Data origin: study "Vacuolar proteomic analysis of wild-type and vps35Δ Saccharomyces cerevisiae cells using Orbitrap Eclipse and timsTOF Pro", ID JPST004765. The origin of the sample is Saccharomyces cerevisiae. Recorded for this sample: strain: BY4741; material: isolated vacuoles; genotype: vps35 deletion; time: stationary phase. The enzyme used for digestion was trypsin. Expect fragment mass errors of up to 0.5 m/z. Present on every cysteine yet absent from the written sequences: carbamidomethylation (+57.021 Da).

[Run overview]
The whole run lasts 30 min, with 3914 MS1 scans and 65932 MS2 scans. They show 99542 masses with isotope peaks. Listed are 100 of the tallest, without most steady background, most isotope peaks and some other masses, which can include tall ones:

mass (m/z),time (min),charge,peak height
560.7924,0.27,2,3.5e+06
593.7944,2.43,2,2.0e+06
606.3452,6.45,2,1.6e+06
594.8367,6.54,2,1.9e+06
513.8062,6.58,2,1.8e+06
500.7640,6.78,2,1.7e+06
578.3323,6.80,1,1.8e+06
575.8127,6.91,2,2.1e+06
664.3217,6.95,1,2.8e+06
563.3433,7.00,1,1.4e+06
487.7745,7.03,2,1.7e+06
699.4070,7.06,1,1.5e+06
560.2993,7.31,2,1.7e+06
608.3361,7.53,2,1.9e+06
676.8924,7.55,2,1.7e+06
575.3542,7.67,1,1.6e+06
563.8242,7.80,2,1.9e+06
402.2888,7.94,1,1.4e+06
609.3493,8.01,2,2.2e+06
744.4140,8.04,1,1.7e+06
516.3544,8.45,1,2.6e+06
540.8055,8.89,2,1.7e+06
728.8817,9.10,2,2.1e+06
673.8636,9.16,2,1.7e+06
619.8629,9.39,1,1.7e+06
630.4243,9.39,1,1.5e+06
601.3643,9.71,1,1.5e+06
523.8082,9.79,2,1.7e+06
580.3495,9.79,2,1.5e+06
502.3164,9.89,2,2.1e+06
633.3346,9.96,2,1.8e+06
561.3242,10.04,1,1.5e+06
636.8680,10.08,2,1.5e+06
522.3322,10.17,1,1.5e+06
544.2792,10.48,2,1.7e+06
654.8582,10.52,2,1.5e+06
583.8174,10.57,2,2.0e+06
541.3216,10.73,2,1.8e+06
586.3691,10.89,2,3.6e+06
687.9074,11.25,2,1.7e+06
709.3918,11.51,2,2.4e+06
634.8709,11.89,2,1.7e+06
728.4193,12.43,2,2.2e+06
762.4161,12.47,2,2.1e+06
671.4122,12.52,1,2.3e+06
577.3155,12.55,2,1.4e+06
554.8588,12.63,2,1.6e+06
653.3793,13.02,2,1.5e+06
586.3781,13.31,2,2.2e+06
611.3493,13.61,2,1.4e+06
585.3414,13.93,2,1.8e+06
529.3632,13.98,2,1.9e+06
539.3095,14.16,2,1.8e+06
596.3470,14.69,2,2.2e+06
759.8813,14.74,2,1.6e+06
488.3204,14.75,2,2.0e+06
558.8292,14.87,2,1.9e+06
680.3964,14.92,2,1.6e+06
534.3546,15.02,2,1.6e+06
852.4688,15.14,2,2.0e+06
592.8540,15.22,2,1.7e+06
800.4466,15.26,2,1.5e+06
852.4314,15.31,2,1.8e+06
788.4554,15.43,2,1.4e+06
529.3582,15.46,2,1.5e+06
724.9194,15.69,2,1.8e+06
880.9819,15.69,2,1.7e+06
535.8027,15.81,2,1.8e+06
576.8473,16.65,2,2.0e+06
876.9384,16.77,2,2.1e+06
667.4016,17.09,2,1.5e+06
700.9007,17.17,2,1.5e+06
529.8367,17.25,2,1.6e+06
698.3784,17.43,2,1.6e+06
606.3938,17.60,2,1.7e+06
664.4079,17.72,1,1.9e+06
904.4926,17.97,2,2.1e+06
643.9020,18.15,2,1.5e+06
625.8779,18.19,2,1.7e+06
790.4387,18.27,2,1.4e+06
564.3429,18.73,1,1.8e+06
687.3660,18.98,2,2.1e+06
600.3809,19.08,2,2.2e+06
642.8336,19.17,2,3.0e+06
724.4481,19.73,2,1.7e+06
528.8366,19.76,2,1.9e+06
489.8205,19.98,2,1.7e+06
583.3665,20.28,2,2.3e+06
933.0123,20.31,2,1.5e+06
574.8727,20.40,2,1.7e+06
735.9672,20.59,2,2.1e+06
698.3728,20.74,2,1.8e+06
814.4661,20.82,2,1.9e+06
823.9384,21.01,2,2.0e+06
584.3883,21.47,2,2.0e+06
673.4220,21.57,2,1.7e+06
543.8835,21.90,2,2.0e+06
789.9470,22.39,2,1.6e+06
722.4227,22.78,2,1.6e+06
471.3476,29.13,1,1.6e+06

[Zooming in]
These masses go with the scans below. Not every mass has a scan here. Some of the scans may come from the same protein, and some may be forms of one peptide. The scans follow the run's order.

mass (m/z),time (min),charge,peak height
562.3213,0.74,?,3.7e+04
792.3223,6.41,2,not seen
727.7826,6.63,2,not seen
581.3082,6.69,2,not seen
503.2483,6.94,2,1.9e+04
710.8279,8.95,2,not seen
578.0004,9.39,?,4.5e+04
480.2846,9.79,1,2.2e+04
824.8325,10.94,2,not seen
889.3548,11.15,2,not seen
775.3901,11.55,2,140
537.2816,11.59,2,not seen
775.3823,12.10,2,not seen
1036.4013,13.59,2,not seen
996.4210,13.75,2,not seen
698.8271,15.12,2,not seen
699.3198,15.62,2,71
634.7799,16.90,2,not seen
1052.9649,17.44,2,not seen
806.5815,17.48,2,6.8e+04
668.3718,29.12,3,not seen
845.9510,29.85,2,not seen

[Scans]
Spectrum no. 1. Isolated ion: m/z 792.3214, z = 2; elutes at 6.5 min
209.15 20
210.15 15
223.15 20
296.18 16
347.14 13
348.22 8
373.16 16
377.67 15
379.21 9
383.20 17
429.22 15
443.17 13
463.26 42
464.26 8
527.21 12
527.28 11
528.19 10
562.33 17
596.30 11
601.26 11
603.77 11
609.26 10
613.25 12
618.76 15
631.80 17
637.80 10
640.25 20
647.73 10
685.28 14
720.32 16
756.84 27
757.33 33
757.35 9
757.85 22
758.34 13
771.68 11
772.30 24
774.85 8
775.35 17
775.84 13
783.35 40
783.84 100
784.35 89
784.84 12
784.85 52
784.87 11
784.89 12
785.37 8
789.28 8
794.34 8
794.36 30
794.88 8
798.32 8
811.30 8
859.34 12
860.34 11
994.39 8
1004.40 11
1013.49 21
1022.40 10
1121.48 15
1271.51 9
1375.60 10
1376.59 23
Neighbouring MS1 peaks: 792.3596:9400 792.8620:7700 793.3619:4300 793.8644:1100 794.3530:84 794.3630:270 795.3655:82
Labelled peaks: 348.22 -> y3 +SNK; 463.26 -> y4 +D; 562.33 -> y5 +V; 1013.49 -> y9; 1375.60 -> y12 +SCN(+0.98); 756.84 -> y13++ +H; 209.15 -> b2 +AH; 296.18 -> b3 +S; 685.28 -> b6 +CN(+0.98)N; 772.30 -> b7 +S; 859.34 -> b8 +S; 1022.40 -> b9 +Y; 1121.48 -> b10 +V; 618.76 -> b11++ +D; 794.36 -> y7-H2O; 1271.51 -> y11-NH3; 1004.40 -> b9-H2O; 994.39 -> a9; 783.35 -> prec-H2O++; 464.26 -> y4 M+1
Call: AHSCN(+0.98)NSSYVDSNK
Est. probability: 85%
Other possibilities: AHSCNN(+0.98)SSYVDSNK, probability 10%
The fragments leave the site open.

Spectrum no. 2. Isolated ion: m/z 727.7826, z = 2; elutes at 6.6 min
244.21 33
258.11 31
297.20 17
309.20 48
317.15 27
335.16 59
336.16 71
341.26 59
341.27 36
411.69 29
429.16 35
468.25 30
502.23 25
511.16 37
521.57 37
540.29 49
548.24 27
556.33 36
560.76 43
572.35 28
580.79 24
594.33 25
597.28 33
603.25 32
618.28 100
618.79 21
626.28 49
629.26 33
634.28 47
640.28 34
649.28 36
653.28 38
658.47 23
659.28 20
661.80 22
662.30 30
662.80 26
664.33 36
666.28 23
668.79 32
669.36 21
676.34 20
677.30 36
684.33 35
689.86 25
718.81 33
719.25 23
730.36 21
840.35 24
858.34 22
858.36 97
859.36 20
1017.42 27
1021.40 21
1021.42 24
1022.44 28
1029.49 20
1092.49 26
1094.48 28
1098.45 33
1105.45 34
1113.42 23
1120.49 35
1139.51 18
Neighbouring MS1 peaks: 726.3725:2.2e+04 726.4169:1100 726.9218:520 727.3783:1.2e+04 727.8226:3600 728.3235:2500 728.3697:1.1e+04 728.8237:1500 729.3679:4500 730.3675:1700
Labelled peaks: 335.16 -> y3 +DSN; 597.28 -> y5 +YV; 684.33 -> y6 +S; 858.36 -> b8; 1021.42 -> b9 +Y; 1120.49 -> b10 +V; 618.28 -> b11++ +D; 661.80 -> b12++ +S; 317.15 -> y3-H2O; 840.35 -> b8-H2O; 1092.49 -> a10; 666.28 -> b6-H2O or y6-H2O; 718.81 -> prec-H2O++; 859.36 -> b8 M+1
Call: AHSCNNSSYVDSN
Est. probability: 99%
Other possibilities: -

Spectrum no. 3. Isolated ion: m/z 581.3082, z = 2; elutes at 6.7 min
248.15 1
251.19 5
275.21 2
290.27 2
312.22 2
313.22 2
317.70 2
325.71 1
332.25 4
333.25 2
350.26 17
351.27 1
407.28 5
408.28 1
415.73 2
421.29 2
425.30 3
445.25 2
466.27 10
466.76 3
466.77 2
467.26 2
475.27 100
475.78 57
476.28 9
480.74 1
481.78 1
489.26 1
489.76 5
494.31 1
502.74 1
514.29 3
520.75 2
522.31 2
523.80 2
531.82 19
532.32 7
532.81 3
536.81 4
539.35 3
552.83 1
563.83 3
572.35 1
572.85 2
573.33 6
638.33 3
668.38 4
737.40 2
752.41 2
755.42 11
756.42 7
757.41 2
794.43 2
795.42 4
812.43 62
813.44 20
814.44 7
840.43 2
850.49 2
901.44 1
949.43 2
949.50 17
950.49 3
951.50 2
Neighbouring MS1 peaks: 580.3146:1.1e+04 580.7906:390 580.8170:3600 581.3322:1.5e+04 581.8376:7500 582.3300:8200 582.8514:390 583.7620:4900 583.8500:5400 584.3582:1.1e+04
Labelled peaks: 425.30 -> y3 +LHR; 539.35 -> y4 +N; 668.38 -> y5 +E; 755.42 -> y6 +S; 812.43 -> y7 +G; 949.50 -> y8 +H; 475.27 -> y8++; 531.82 -> y9++ +I; 350.26 -> b3 +VIH; 795.42 -> y7-NH3; 332.25 -> b3-H2O; 466.27 -> a5 or y8-H2O++; 351.27 -> b3 M+1; 756.42 -> y6 M+1; 813.44 -> y7 M+1; 950.49 -> y8 M+1
Call: VIHGSENLHR
Est. probability: 99%
Other possibilities: -

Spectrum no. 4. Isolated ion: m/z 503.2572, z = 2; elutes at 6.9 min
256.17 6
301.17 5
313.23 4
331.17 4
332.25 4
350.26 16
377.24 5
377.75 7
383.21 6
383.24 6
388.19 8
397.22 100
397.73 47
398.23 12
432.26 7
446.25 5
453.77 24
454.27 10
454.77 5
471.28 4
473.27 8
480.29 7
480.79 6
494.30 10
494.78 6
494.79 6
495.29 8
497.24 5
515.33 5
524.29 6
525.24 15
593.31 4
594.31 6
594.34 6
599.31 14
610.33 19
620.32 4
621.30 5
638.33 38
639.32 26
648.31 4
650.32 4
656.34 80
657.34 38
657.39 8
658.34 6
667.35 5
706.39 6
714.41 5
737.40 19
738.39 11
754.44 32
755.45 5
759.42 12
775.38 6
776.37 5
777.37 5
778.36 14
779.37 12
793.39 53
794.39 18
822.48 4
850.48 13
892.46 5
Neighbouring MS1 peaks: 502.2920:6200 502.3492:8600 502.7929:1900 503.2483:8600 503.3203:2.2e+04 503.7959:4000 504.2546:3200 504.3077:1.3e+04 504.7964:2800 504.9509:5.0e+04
Compared with scan 3, this peptide measures about 156.10 Da lighter. Recurring here: scan 3's b3. Moved by the same mass, divided by the ion's charge: scan 3's y4 to 383.24 (y3 here), y6 to 599.31 (y5 here), y7 to 656.34 (y6 here), y8 to 793.39 (y7 here), y8++ to 397.22 (y7++ here).
Labelled peaks: 383.24 -> y3 +NLH; 599.31 -> y5 +SE; 656.34 -> y6 +G; 793.39 -> y7 +H; 397.22 -> y7++; 453.77 -> y8++ +I; 350.26 -> b3 +VIH; 737.40 -> b7; 850.48 -> b8 +L; 775.38 -> y7-H2O; 332.25 -> b3-H2O; 822.48 -> a8; 657.34 -> y6 M+1; 738.39 -> b7 M+1; 794.39 -> y7 M+1
Call: VIHGSENLH
Est. probability: 99%
Other possibilities: -

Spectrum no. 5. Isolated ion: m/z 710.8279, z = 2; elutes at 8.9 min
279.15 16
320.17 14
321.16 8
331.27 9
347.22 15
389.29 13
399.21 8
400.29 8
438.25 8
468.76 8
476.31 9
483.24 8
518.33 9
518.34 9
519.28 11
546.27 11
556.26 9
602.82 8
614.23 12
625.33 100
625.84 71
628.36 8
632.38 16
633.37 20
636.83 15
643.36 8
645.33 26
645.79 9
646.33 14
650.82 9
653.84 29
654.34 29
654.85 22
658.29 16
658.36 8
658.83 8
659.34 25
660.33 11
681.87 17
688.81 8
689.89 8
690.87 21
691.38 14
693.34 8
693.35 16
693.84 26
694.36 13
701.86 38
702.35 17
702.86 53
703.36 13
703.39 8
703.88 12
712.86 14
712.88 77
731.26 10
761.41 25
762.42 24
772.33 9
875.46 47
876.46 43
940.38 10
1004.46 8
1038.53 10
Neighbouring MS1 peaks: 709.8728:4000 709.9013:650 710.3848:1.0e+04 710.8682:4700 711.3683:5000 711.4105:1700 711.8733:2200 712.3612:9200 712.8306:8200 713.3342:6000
Labelled peaks: 658.29 -> y5; 772.33 -> y6 +N; 389.29 -> b3 +CDL; 875.46 -> b8; 1004.46 -> b9 +E; 399.21 -> y3-NH3; 476.31 -> a4
Call: CDLDGSNIEQLR picked at isotope +1
Est. probability: 25%
Other possibilities: something unlisted, probability 75%

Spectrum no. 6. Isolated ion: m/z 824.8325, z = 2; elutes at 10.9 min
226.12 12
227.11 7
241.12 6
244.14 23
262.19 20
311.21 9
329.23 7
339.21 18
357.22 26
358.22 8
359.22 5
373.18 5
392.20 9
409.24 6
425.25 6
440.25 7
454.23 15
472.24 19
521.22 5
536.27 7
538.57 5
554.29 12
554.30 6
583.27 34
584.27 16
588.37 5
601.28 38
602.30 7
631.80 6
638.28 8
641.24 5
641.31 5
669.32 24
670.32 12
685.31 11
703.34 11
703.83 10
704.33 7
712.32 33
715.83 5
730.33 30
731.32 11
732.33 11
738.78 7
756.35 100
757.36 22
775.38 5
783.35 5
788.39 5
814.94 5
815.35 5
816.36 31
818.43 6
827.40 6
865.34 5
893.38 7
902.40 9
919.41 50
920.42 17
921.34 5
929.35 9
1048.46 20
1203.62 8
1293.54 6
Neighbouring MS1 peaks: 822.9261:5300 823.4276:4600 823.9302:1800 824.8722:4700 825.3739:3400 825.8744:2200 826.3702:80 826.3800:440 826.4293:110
Labelled peaks: 262.19 -> y2 +SR; 425.25 -> y3 +Y; 554.29 -> y4 +E; 669.32 -> y5 +D; 756.35 -> y6 +S; 919.41 -> y7 +Y; 1048.46 -> y8 +E; 703.34 -> y11++ +IDE; 244.14 -> b2 +EN; 357.22 -> b3 +I; 472.24 -> b4 +D; 601.28 -> b5 +E; 730.33 -> b6 +E; 893.38 -> b7 +Y; 536.27 -> y4-H2O; 902.40 -> y7-NH3; 226.12 -> b2-H2O; 339.21 -> b3-H2O; 454.23 -> b4-H2O; 583.27 -> b5-H2O; 712.32 -> b6-H2O; 329.23 -> a3; 865.34 -> a7; 358.22 -> b3 M+1; 602.30 -> b5 M+1; 670.32 -> y5 M+1; 731.32 -> b6 M+1; 757.36 -> y6 M+1; 920.42 -> y7 M+1
Call: ENIDEEYSDEYSR
Est. probability: 99%
Other possibilities: -

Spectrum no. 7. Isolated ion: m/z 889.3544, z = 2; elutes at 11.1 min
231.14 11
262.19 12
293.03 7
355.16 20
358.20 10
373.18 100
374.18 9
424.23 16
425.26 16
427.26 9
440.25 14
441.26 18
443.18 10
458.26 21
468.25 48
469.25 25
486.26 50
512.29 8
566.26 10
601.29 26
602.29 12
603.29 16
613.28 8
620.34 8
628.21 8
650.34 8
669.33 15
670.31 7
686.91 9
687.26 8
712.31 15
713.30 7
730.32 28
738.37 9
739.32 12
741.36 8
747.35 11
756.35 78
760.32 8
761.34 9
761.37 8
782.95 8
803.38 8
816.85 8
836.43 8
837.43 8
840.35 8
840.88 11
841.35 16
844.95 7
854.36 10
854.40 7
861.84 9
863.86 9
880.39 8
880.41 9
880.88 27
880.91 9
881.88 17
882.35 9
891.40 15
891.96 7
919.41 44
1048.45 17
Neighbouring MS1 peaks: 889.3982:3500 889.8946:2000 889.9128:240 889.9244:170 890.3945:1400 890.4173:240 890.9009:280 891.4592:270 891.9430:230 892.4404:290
Compared with scan 6, the neutral mass is about 129.04 Da heavier. The peaks in common include that scan's y2, y3, y5, y6, y7 and y8. Moved by the same mass: that scan's b2 to 373.18 (b3 here), b3 to 486.26 (b4 here), b4 to 601.29 (b5 here), b5 to 730.32 (b6 here).
Labelled peaks: 262.19 -> y2 +SR; 425.26 -> y3 +Y; 669.33 -> y5 +DE; 756.35 -> y6 +S; 919.41 -> y7 +Y; 1048.45 -> y8 +E; 760.32 -> y12++; 373.18 -> b3 +EEN; 486.26 -> b4 +I; 601.29 -> b5 +D; 730.32 -> b6 +E; 738.37 -> y6-H2O; 739.32 -> y6-NH3; 355.16 -> b3-H2O; 468.25 -> b4-H2O; 712.31 -> b6-H2O; 841.35 -> b7-H2O; 231.14 -> a2; 458.26 -> a4; 880.41 -> prec-H2O++; 374.18 -> b3 M+1; 602.29 -> b5 M+1; 670.31 -> y5 M+1
Call: EENIDEEYSDEYSR
Est. probability: 99%
Other possibilities: -

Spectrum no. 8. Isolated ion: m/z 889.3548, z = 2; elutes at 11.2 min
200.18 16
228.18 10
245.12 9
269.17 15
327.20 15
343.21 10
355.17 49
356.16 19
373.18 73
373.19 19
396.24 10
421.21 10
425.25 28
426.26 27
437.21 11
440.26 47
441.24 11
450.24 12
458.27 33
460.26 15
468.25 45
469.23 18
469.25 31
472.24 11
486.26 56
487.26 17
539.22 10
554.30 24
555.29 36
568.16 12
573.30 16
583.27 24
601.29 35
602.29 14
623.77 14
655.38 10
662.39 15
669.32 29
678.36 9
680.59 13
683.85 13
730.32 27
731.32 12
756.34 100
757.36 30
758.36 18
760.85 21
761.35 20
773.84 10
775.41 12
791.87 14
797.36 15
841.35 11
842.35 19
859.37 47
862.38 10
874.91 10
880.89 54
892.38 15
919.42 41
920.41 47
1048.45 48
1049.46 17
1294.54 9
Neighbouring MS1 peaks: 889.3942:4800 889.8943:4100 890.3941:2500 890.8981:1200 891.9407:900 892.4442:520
Same precursor as scan 7 and at about the same time. The peaks in common include scan 7's b4, b5, b6, y3, y5, y6, y7 and y8.
Labelled peaks: 425.25 -> y3 +YSR; 554.30 -> y4 +E; 669.32 -> y5 +D; 756.34 -> y6 +S; 919.42 -> y7 +Y; 460.26 -> y7++; 1048.45 -> y8 +E; 373.18 -> b3 +EEN; 486.26 -> b4 +I; 601.29 -> b5 +D; 730.32 -> b6 +E; 859.37 -> b7 +E; 245.12 -> y2-NH3; 355.17 -> b3-H2O; 468.25 -> b4-H2O; 583.27 -> b5-H2O; 841.35 -> b7-H2O; 842.35 -> b7-NH3; 458.27 -> a4; 573.30 -> a5; 487.26 -> b4 M+1; 602.29 -> b5 M+1; 731.32 -> b6 M+1; 757.36 -> y6 M+1; 1049.46 -> y8 M+1
Call: EENIDEEYSDEYSR
Est. probability: 99%
Other possibilities: -

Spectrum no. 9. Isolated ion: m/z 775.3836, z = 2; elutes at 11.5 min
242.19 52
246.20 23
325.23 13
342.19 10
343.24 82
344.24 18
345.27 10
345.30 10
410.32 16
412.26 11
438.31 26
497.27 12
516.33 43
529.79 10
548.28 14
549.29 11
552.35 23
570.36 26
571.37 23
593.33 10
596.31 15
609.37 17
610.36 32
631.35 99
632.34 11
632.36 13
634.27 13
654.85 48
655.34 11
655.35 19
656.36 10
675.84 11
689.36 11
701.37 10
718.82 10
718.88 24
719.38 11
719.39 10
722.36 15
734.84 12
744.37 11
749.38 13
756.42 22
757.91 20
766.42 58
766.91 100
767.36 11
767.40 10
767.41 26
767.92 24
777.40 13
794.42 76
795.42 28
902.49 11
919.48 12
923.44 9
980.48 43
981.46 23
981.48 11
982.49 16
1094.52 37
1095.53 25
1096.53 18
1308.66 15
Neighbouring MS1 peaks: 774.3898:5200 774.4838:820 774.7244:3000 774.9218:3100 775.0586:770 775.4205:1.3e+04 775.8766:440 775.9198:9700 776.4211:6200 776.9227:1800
Labelled peaks: 246.20 -> y2 +AR; 345.27 -> y3 +V; 516.33 -> y5 +GN; 631.35 -> y6 +N(+0.98); 794.42 -> y7 +Y; 923.44 -> y8 +E; 980.48 -> y9 +G; 1094.52 -> y10 +N; 1308.66 -> y12 +TI; 654.85 -> y12++; 718.88 -> y13++ +Q; 242.19 -> b2 +LQ; 343.24 -> b3 +T; 570.36 -> b5 +IN; 756.42 -> b7 +GE; 919.48 -> b8 +Y; 777.40 -> y7-NH3; 325.23 -> b3-H2O; 438.31 -> b4-H2O; 552.35 -> b5-H2O; 609.37 -> b6-H2O; 610.36 -> b6-NH3; 902.49 -> b8-NH3; 766.42 -> prec-H2O++; 632.34 -> y6 M+1; 795.42 -> y7 M+1; 981.46 -> y9 M+1; 1095.53 -> y10 M+1
Call: LQTINGEYN(+0.98)GNVAR
Est. probability: 98%
Other possibilities: -

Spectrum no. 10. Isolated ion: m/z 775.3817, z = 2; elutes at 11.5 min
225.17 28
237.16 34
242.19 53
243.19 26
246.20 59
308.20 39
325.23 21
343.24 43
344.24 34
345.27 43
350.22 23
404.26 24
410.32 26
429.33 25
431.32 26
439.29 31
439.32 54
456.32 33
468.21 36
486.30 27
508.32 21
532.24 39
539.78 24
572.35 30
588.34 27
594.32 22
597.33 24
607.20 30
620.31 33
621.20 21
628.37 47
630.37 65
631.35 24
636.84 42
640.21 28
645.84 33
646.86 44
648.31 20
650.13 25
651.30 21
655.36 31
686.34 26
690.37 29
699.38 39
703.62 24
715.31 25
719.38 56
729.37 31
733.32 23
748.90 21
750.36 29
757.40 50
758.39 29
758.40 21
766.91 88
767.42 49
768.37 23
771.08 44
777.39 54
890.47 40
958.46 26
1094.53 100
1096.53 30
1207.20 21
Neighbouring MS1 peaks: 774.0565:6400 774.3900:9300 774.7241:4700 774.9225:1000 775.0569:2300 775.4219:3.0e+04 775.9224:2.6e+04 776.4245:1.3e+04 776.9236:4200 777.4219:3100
The same precursor as scan 9 and at about the same time. A modification may sit on another residue here, which would move the fragments between the two sites. The peaks in common include scan 9's b2, b3, y2, y3 and y10.
Labelled peaks: 246.20 -> y2 +AR; 345.27 -> y3 +V; 630.37 -> y6 +NGN; 1094.53 -> y10; 242.19 -> b2 +LQ; 343.24 -> b3 +T; 456.32 -> b4 +I; 628.37 -> b6 +N(+0.98)G; 757.40 -> b7 +E; 225.17 -> b2-NH3; 325.23 -> b3-H2O; 439.32 -> b4-NH3; 631.35 -> y6 M+1; 758.39 -> b7 M+1
Call: LQTIN(+0.98)GEYNGNVAR
Est. probability: 95%
Other possibilities: -

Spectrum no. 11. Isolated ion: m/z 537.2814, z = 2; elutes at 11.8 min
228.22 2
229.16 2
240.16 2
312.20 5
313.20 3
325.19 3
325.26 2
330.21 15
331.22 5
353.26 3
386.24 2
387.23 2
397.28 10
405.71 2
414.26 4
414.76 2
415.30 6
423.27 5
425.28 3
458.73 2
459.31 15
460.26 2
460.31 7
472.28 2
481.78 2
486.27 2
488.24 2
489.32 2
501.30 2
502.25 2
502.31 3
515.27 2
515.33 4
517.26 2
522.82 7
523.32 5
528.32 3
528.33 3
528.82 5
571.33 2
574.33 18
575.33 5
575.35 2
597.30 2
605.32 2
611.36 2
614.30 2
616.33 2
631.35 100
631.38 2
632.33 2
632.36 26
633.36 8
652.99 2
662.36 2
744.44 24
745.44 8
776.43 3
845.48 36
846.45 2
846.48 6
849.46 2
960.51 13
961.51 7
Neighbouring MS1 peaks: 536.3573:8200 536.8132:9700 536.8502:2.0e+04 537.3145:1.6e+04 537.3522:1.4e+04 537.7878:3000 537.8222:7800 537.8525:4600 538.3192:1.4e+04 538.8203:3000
Labelled peaks: 459.31 -> y4; 574.33 -> y5 +N(+0.98); 631.35 -> y6 +G; 744.44 -> y7 +I; 845.48 -> y8 +T; 423.27 -> y8++; 960.51 -> y9 +D; 229.16 -> b2 +ID; 330.21 -> b3 +T; 614.30 -> y6-NH3; 312.20 -> b3-H2O; 425.28 -> b4-H2O; 597.30 -> b6-H2O; 415.30 -> a4; 528.32 -> prec-H2O++; 460.26 -> y4 M+1; 575.33 -> y5 M+1; 745.44 -> y7 M+1; 846.45 -> y8 M+1; 961.51 -> y9 M+1
Call: IDTIGN(+0.98)GLNR
Est. probability: 75%
Other possibilities: IDTIGNGLN(+0.98)R, probability 20%
The fragments leave the site open.

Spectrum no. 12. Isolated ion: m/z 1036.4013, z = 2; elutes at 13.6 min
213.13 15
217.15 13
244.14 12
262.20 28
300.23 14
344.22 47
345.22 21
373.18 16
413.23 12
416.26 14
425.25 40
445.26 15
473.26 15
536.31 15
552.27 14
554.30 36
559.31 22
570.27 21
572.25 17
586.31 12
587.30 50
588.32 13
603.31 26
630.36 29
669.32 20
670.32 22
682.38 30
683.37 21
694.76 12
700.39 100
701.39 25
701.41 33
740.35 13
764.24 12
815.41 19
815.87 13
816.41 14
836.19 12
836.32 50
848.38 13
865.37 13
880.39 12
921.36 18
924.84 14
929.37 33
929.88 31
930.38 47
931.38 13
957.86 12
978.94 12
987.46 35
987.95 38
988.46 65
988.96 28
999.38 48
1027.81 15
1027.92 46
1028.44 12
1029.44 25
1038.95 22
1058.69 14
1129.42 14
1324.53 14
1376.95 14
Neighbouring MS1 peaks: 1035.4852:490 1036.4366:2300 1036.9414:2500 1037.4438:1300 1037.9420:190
Relative to scan 8, this peptide measures about 294.09 Da heavier. The peaks in common include scan 8's y3, y4 and y5.
Labelled peaks: 262.20 -> y2 +SR; 425.25 -> y3 +Y; 554.30 -> y4 +E; 669.32 -> y5 +D; 836.32 -> y6 +S(+79.97); 999.38 -> y7 +Y; 929.37 -> y14++; 344.22 -> b3 +TIE; 473.26 -> b4 +E; 587.30 -> b5 +N; 700.39 -> b6 +I; 815.41 -> b7 +D; 244.14 -> y2-H2O; 536.31 -> y4-H2O; 815.87 -> y13-H3PO4++; 880.39 -> y14-H3PO4++; 570.27 -> b5-NH3; 682.38 -> b6-H2O; 445.26 -> a4; 559.31 -> a5; 987.46 -> prec-H3PO4++; 588.32 -> b5 M+1; 701.39 -> b6 M+1
Call: TIEENIDEEYS(+79.97)DEYSR
Est. probability: 98%
Other possibilities: -

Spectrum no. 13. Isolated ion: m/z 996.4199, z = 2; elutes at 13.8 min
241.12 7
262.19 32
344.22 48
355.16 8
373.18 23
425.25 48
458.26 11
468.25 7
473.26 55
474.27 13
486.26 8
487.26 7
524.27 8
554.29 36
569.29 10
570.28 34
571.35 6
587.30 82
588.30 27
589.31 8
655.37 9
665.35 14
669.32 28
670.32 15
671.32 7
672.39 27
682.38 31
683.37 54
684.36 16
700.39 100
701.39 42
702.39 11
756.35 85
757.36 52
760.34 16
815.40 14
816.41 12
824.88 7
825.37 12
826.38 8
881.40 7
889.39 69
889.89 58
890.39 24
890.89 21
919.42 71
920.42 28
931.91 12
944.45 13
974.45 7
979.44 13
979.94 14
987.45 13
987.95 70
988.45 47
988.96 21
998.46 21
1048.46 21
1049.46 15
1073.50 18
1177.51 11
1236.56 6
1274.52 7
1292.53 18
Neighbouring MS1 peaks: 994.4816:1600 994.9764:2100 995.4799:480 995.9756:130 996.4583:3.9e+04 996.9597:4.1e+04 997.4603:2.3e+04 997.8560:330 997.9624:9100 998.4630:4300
Compared with scan 12, this peptide measures about 79.96 Da lighter. Recurring here: that scan's b4, b5, b6, b7, y2, y3, y4 and y5. Moved by the same mass, divided by the ion's charge: scan 12's y6 to 756.35, y7 to 919.42, y14++ to 889.39.
Labelled peaks: 262.19 -> y2 +SR; 425.25 -> y3 +Y; 554.29 -> y4 +E; 669.32 -> y5 +D; 756.35 -> y6 +S; 919.42 -> y7 +Y; 1048.46 -> y8 +E; 1177.51 -> y9 +E; 1292.53 -> y10 +D; 760.34 -> y12++ +NI; 824.88 -> y13++ +E; 889.39 -> y14++ +E; 344.22 -> b3 +TIE; 473.26 -> b4 +E; 587.30 -> b5 +N; 700.39 -> b6 +I; 815.40 -> b7 +D; 944.45 -> b8 +E; 1073.50 -> b9 +E; 1236.56 -> b10 +Y; 1274.52 -> y10-H2O; 569.29 -> b5-H2O; 570.28 -> b5-NH3; 682.38 -> b6-H2O; 683.37 -> b6-NH3; 672.39 -> a6; 987.45 -> prec-H2O++; 474.27 -> b4 M+1; 571.35 -> b5-NH3 M+1; 588.30 -> b5 M+1; 670.32 -> y5 M+1; 684.36 -> b6-NH3 M+1; 701.39 -> b6 M+1; 757.36 -> y6 M+1; 920.42 -> y7 M+1; 1049.46 -> y8 M+1
Call: TIEENIDEEYSDEYSR
Est. probability: 99%
Other possibilities: -

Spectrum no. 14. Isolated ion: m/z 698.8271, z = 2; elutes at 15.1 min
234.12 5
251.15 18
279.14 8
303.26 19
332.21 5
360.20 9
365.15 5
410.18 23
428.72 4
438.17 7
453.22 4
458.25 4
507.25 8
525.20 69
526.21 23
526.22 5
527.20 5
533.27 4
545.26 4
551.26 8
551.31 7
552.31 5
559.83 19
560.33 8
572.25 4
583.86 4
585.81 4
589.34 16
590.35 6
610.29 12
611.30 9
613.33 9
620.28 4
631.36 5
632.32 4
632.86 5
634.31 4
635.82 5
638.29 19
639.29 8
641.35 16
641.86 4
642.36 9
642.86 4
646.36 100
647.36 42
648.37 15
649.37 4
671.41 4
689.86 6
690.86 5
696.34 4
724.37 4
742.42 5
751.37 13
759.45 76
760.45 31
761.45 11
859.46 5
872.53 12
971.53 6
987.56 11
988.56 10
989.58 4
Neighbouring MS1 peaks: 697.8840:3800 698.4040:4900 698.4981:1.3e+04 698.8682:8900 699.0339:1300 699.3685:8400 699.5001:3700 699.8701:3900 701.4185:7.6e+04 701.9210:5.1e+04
Labelled peaks: 303.26 -> y2 +RK; 589.34 -> y5 +NGD; 646.36 -> y6 +G; 759.45 -> y7 +I; 872.53 -> y8 +I; 987.56 -> y9 +D; 559.83 -> y10++ +M; 641.35 -> y11++ +Y; 279.14 -> b2 +DY; 410.18 -> b3 +M; 525.20 -> b4 +D; 638.29 -> b5 +I; 751.37 -> b6 +I; 458.25 -> y4-NH3; 572.25 -> y5-NH3; 742.42 -> y7-NH3; 507.25 -> b4-H2O; 620.28 -> b5-H2O; 251.15 -> a2; 610.29 -> a5; 689.86 -> prec-H2O++; 526.21 -> b4 M+1; 590.35 -> y5 M+1; 639.29 -> b5 M+1; 647.36 -> y6 M+1; 760.45 -> y7 M+1
Call: DYMDIIGNGDRK
Est. probability: 99%
Other possibilities: -

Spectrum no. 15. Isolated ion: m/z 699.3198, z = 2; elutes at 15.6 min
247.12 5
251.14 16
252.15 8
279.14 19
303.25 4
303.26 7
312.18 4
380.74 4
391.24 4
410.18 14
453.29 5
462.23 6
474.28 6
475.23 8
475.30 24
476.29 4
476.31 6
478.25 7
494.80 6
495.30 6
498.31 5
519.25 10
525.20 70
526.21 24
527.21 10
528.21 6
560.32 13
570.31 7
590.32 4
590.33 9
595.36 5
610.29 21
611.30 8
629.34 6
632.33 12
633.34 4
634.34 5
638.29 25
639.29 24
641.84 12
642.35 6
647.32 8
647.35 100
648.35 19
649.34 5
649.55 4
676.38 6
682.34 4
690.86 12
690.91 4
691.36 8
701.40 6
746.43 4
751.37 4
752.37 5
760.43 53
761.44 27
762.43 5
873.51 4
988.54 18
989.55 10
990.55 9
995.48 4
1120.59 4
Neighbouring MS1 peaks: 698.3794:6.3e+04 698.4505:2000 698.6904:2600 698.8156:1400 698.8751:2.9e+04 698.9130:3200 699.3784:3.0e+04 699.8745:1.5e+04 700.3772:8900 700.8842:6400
Compared with scan 14, the neutral mass is about 0.99 Da heavier. The peaks in common include scan 14's b2, b3, b4, b5, b6, y2, y10++ and y11++.
Labelled peaks: 303.26 -> y2 +RK; 475.30 -> y4 +GD; 590.33 -> y5 +N(+0.98); 647.35 -> y6 +G; 760.43 -> y7 +I; 380.74 -> y7++; 873.51 -> y8 +I; 988.54 -> y9 +D; 494.80 -> y9++; 560.32 -> y10++ +M; 641.84 -> y11++ +Y; 279.14 -> b2 +DY; 410.18 -> b3 +M; 525.20 -> b4 +D; 638.29 -> b5 +I; 751.37 -> b6 +I; 629.34 -> y6-H2O; 251.14 -> a2; 610.29 -> a5; 476.29 -> y4 M+1; 526.21 -> b4 M+1; 648.35 -> y6 M+1; 761.44 -> y7 M+1; 989.55 -> y9 M+1
Call: DYMDIIGN(+0.98)GDRK
Est. probability: 90%
Other possibilities: -

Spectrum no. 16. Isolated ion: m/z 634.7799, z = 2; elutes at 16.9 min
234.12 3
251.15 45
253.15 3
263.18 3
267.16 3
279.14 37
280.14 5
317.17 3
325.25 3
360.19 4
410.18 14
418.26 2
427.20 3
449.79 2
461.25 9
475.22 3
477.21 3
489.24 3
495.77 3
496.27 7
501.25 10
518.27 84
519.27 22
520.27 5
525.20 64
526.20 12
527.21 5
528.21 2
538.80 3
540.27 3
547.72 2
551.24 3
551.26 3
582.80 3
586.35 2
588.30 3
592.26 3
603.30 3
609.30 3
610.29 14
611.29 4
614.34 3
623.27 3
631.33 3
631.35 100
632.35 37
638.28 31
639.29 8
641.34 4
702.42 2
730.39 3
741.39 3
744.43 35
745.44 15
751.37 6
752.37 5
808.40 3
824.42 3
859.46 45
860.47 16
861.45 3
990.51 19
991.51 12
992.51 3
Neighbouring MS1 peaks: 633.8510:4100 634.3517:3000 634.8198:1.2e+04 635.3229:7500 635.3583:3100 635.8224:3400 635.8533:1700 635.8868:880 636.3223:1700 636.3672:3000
Against scan 14, the neutral mass is about 128.09 Da lighter. Shared peaks include that scan's b2, b3, b4, b5 and b6. Moved by the same mass: that scan's y5 to 461.25 (y4 here), y6 to 518.27 (y5 here), y7 to 631.35 (y6 here), y8 to 744.43 (y7 here), y9 to 859.46 (y8 here).
Labelled peaks: 461.25 -> y4; 518.27 -> y5 +G; 631.35 -> y6 +I; 744.43 -> y7 +I; 859.46 -> y8 +D; 990.51 -> y9 +M; 495.77 -> y9++; 279.14 -> b2 +DY; 410.18 -> b3 +M; 525.20 -> b4 +D; 638.28 -> b5 +I; 751.37 -> b6 +I; 808.40 -> b7 +G; 501.25 -> y5-NH3; 614.34 -> y6-NH3; 251.15 -> a2; 610.29 -> a5; 519.27 -> y5 M+1; 526.20 -> b4 M+1; 632.35 -> y6 M+1; 639.29 -> b5 M+1; 745.44 -> y7 M+1; 860.47 -> y8 M+1; 991.51 -> y9 M+1
Call: DYMDIIGNGDR
Est. probability: 99%
Other possibilities: -

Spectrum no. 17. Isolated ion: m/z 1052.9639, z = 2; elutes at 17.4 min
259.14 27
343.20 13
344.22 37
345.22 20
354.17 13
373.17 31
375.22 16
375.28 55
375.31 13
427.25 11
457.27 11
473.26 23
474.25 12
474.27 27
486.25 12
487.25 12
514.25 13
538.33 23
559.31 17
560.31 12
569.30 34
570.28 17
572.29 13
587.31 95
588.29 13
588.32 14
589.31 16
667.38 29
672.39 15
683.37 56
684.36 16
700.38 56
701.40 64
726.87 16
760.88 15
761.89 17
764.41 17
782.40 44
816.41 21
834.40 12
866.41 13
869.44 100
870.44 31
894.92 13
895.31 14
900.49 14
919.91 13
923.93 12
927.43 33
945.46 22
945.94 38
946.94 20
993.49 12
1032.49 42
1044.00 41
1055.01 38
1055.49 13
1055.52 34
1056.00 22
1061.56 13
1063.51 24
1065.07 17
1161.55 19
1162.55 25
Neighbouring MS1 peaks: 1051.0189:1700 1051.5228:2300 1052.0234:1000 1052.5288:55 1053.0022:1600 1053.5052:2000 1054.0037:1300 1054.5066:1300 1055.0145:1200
Against scan 13, the neutral mass is about 113.09 Da heavier. Shared peaks include scan 13's b3, b4, b5 and b6. Shifted by that mass: scan 13's y2 to 375.28 (y3 here), y3 to 538.33 (y4 here), y4 to 667.38 (y5 here), y5 to 782.40 (y6 here), y6 to 869.44 (y7 here).
Labelled peaks: 375.28 -> y3 +SRL; 538.33 -> y4 +Y; 667.38 -> y5 +E; 782.40 -> y6 +D; 869.44 -> y7 +S; 1032.49 -> y8 +Y; 1161.55 -> y9 +E; 945.94 -> y15++; 344.22 -> b3 +TIE; 473.26 -> b4 +E; 587.31 -> b5 +N; 700.38 -> b6 +I; 764.41 -> y6-H2O; 569.30 -> b5-H2O; 683.37 -> b6-NH3; 927.43 -> b8-NH3; 1055.52 -> b9-H2O; 559.31 -> a5; 672.39 -> a6; 1044.00 -> prec-H2O++; 588.29 -> b5 M+1; 684.36 -> b6-NH3 M+1; 870.44 -> y7 M+1
Call: TIEENIDEEYSDEYSRL
Est. probability: 99%
Other possibilities: -

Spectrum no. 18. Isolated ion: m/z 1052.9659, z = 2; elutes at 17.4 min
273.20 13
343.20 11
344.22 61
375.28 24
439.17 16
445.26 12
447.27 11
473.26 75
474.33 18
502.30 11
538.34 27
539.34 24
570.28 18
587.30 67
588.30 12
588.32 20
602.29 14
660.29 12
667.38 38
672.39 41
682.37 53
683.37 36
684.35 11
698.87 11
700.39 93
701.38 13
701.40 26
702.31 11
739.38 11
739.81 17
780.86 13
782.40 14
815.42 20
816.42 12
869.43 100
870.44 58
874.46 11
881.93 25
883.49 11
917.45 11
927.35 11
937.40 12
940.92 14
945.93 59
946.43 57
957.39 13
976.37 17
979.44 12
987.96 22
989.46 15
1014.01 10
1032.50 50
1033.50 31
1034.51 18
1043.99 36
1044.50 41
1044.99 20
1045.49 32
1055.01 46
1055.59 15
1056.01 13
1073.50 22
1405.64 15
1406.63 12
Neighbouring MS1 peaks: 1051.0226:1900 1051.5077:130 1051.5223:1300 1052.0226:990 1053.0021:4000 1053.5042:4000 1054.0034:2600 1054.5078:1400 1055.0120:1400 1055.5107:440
The same precursor as scan 17 and at about the same time. The peaks in common include scan 17's b6, y3, y4, y5, y6, y7, y8 and y15++.
Labelled peaks: 375.28 -> y3 +SRL; 538.34 -> y4 +Y; 667.38 -> y5 +E; 782.40 -> y6 +D; 869.43 -> y7 +S; 1032.50 -> y8 +Y; 1405.64 -> y11 +DEE; 945.93 -> y15++; 344.22 -> b3 +TIE; 473.26 -> b4 +E; 587.30 -> b5 +N; 700.39 -> b6 +I; 815.42 -> b7 +D; 1073.50 -> b9 +EE; 570.28 -> b5-NH3; 682.37 -> b6-H2O; 927.35 -> b8-NH3; 445.26 -> a4; 672.39 -> a6; 1043.99 -> prec-H2O++; 474.33 -> b4 M+1; 588.30 -> b5 M+1; 701.38 -> b6 M+1; 816.42 -> b7 M+1; 870.44 -> y7 M+1; 1033.50 -> y8 M+1; 1406.63 -> y11 M+1
Call: TIEENIDEEYSDEYSRL
Est. probability: 99%
Other possibilities: -

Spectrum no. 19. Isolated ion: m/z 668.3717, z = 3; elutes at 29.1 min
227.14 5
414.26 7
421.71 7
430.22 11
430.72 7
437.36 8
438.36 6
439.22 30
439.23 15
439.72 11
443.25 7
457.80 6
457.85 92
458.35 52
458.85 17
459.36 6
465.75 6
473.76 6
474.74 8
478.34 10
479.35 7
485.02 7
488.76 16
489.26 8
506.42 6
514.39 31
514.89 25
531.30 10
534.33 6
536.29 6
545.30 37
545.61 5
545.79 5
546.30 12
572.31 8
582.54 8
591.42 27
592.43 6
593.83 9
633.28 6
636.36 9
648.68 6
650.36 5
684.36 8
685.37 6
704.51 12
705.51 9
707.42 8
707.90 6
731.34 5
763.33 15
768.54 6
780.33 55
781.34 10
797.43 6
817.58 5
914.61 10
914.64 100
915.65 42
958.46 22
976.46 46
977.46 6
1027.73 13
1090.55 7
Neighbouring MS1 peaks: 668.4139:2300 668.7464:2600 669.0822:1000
Labelled peaks: 478.34 -> y4; 591.42 -> y5 +L; 704.51 -> y6 +L; 817.58 -> y7 +I; 914.64 -> y8 +P; 457.85 -> y8++; 1027.73 -> y9 +L; 514.39 -> y9++; 536.29 -> b4; 780.33 -> b6 +DE; 439.22 -> b7++ +P; 976.46 -> b8 +V; 488.76 -> b8++; 545.30 -> b9++ +L; 593.83 -> b10++ +P; 650.36 -> b11++ +I; 633.28 -> b5-H2O; 958.46 -> b8-H2O; 763.33 -> b6-NH3 or b13++; 592.43 -> y5 M+1; 781.34 -> b6 M+1; 915.65 -> y8 M+1; 977.46 -> b8 M+1
Call: EYKDDEPVLPILLFALK
Est. probability: 99%
Other possibilities: -

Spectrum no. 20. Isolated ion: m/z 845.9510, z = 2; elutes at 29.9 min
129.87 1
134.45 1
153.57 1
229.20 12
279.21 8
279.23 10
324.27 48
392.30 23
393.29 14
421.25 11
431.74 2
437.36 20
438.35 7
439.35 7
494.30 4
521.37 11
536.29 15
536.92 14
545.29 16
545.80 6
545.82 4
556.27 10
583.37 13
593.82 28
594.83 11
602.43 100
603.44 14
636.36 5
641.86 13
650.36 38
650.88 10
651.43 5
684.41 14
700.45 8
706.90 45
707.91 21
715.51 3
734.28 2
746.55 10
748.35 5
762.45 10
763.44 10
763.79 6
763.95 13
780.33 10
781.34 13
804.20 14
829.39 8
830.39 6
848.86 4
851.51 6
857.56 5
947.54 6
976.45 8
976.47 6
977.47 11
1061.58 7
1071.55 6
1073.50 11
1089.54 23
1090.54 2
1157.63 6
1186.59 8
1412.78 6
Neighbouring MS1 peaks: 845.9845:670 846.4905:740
Compared with scan 19, this peptide measures about 312.21 Da lighter. Recurring here: scan 19's b4, b6, b7++, b8, b9++, b10++ and b11++. Shifted by that mass: scan 19's y5 to 279.23 (y2 here), y6 to 392.30 (y3 here), y8 to 602.43 (y5 here), y9 to 715.51 (y6 here).
Labelled peaks: 279.23 -> y2 +LF; 392.30 -> y3 +L; 602.43 -> y5 +PI; 715.51 -> y6 +L; 781.34 -> y13++; 421.25 -> b3 +EYK; 536.29 -> b4 +D; 780.33 -> b6 +DE; 439.35 -> b7++ +P; 976.45 -> b8 +V; 1089.54 -> b9 +L; 545.29 -> b9++; 1186.59 -> b10 +P; 593.82 -> b10++; 650.36 -> b11++ +I; 1412.78 -> b12 +L; 706.90 -> b12++; 762.45 -> b6-H2O; 1071.55 -> b9-H2O; 1061.58 -> a9; 763.44 -> b13++ or b6-NH3; 603.44 -> y5 M+1; 1090.54 -> b9 M+1
Call: EYKDDEPVLPILLF
Est. probability: 99%
Other possibilities: -

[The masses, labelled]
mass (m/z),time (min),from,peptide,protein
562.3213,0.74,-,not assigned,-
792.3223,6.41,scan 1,AHSCN(+0.98)NSSYVDSNK (site uncertain),NCE102
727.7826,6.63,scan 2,AHSCNNSSYVDSN,NCE102
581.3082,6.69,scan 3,VIHGSENLHR,VSB1
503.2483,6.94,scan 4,VIHGSENLH,VSB1
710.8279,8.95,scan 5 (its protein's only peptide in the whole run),CDLDGSNIEQLR picked at isotope +1 (only a guess),"TRS65, if the peptide is right (rests on one peptide)"
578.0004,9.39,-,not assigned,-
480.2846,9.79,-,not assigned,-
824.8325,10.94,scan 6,ENIDEEYSDEYSR,VSB1
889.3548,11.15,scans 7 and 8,EENIDEEYSDEYSR,VSB1
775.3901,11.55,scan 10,LQTIN(+0.98)GEYNGNVAR,VSB1
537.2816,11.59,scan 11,IDTIGN(+0.98)GLNR (site uncertain),VSB1
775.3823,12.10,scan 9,LQTINGEYN(+0.98)GNVAR,VSB1
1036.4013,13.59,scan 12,TIEENIDEEYS(+79.97)DEYSR,VSB1
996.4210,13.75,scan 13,TIEENIDEEYSDEYSR,VSB1
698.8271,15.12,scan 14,DYMDIIGNGDRK,VSB1
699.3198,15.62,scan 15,DYMDIIGN(+0.98)GDRK,VSB1
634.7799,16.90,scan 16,DYMDIIGNGDR,VSB1
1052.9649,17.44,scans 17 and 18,TIEENIDEEYSDEYSRL,VSB1
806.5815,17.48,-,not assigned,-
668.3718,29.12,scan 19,EYKDDEPVLPILLFALK,VSB1
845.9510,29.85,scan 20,EYKDDEPVLPILLF,VSB1

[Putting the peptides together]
- Scans 1 and 2: 2 peptides of Non-classical export protein 2 (NCE102, Q12207). These scans cover residues 95-108 of its 173 residues.
- Scans 3, 4, 6, 7, 8, 9, 10, 11, 12, 13, 14, 15, 16, 17, 18, 19 and 20: 12 peptides of Vacuolar basic amino acid transporter VSB1 (VSB1, P53273). These scans cover residues 80-89, 112-123, 130-146, 637-650, 821-830 and 874-890 of its 1036 residues.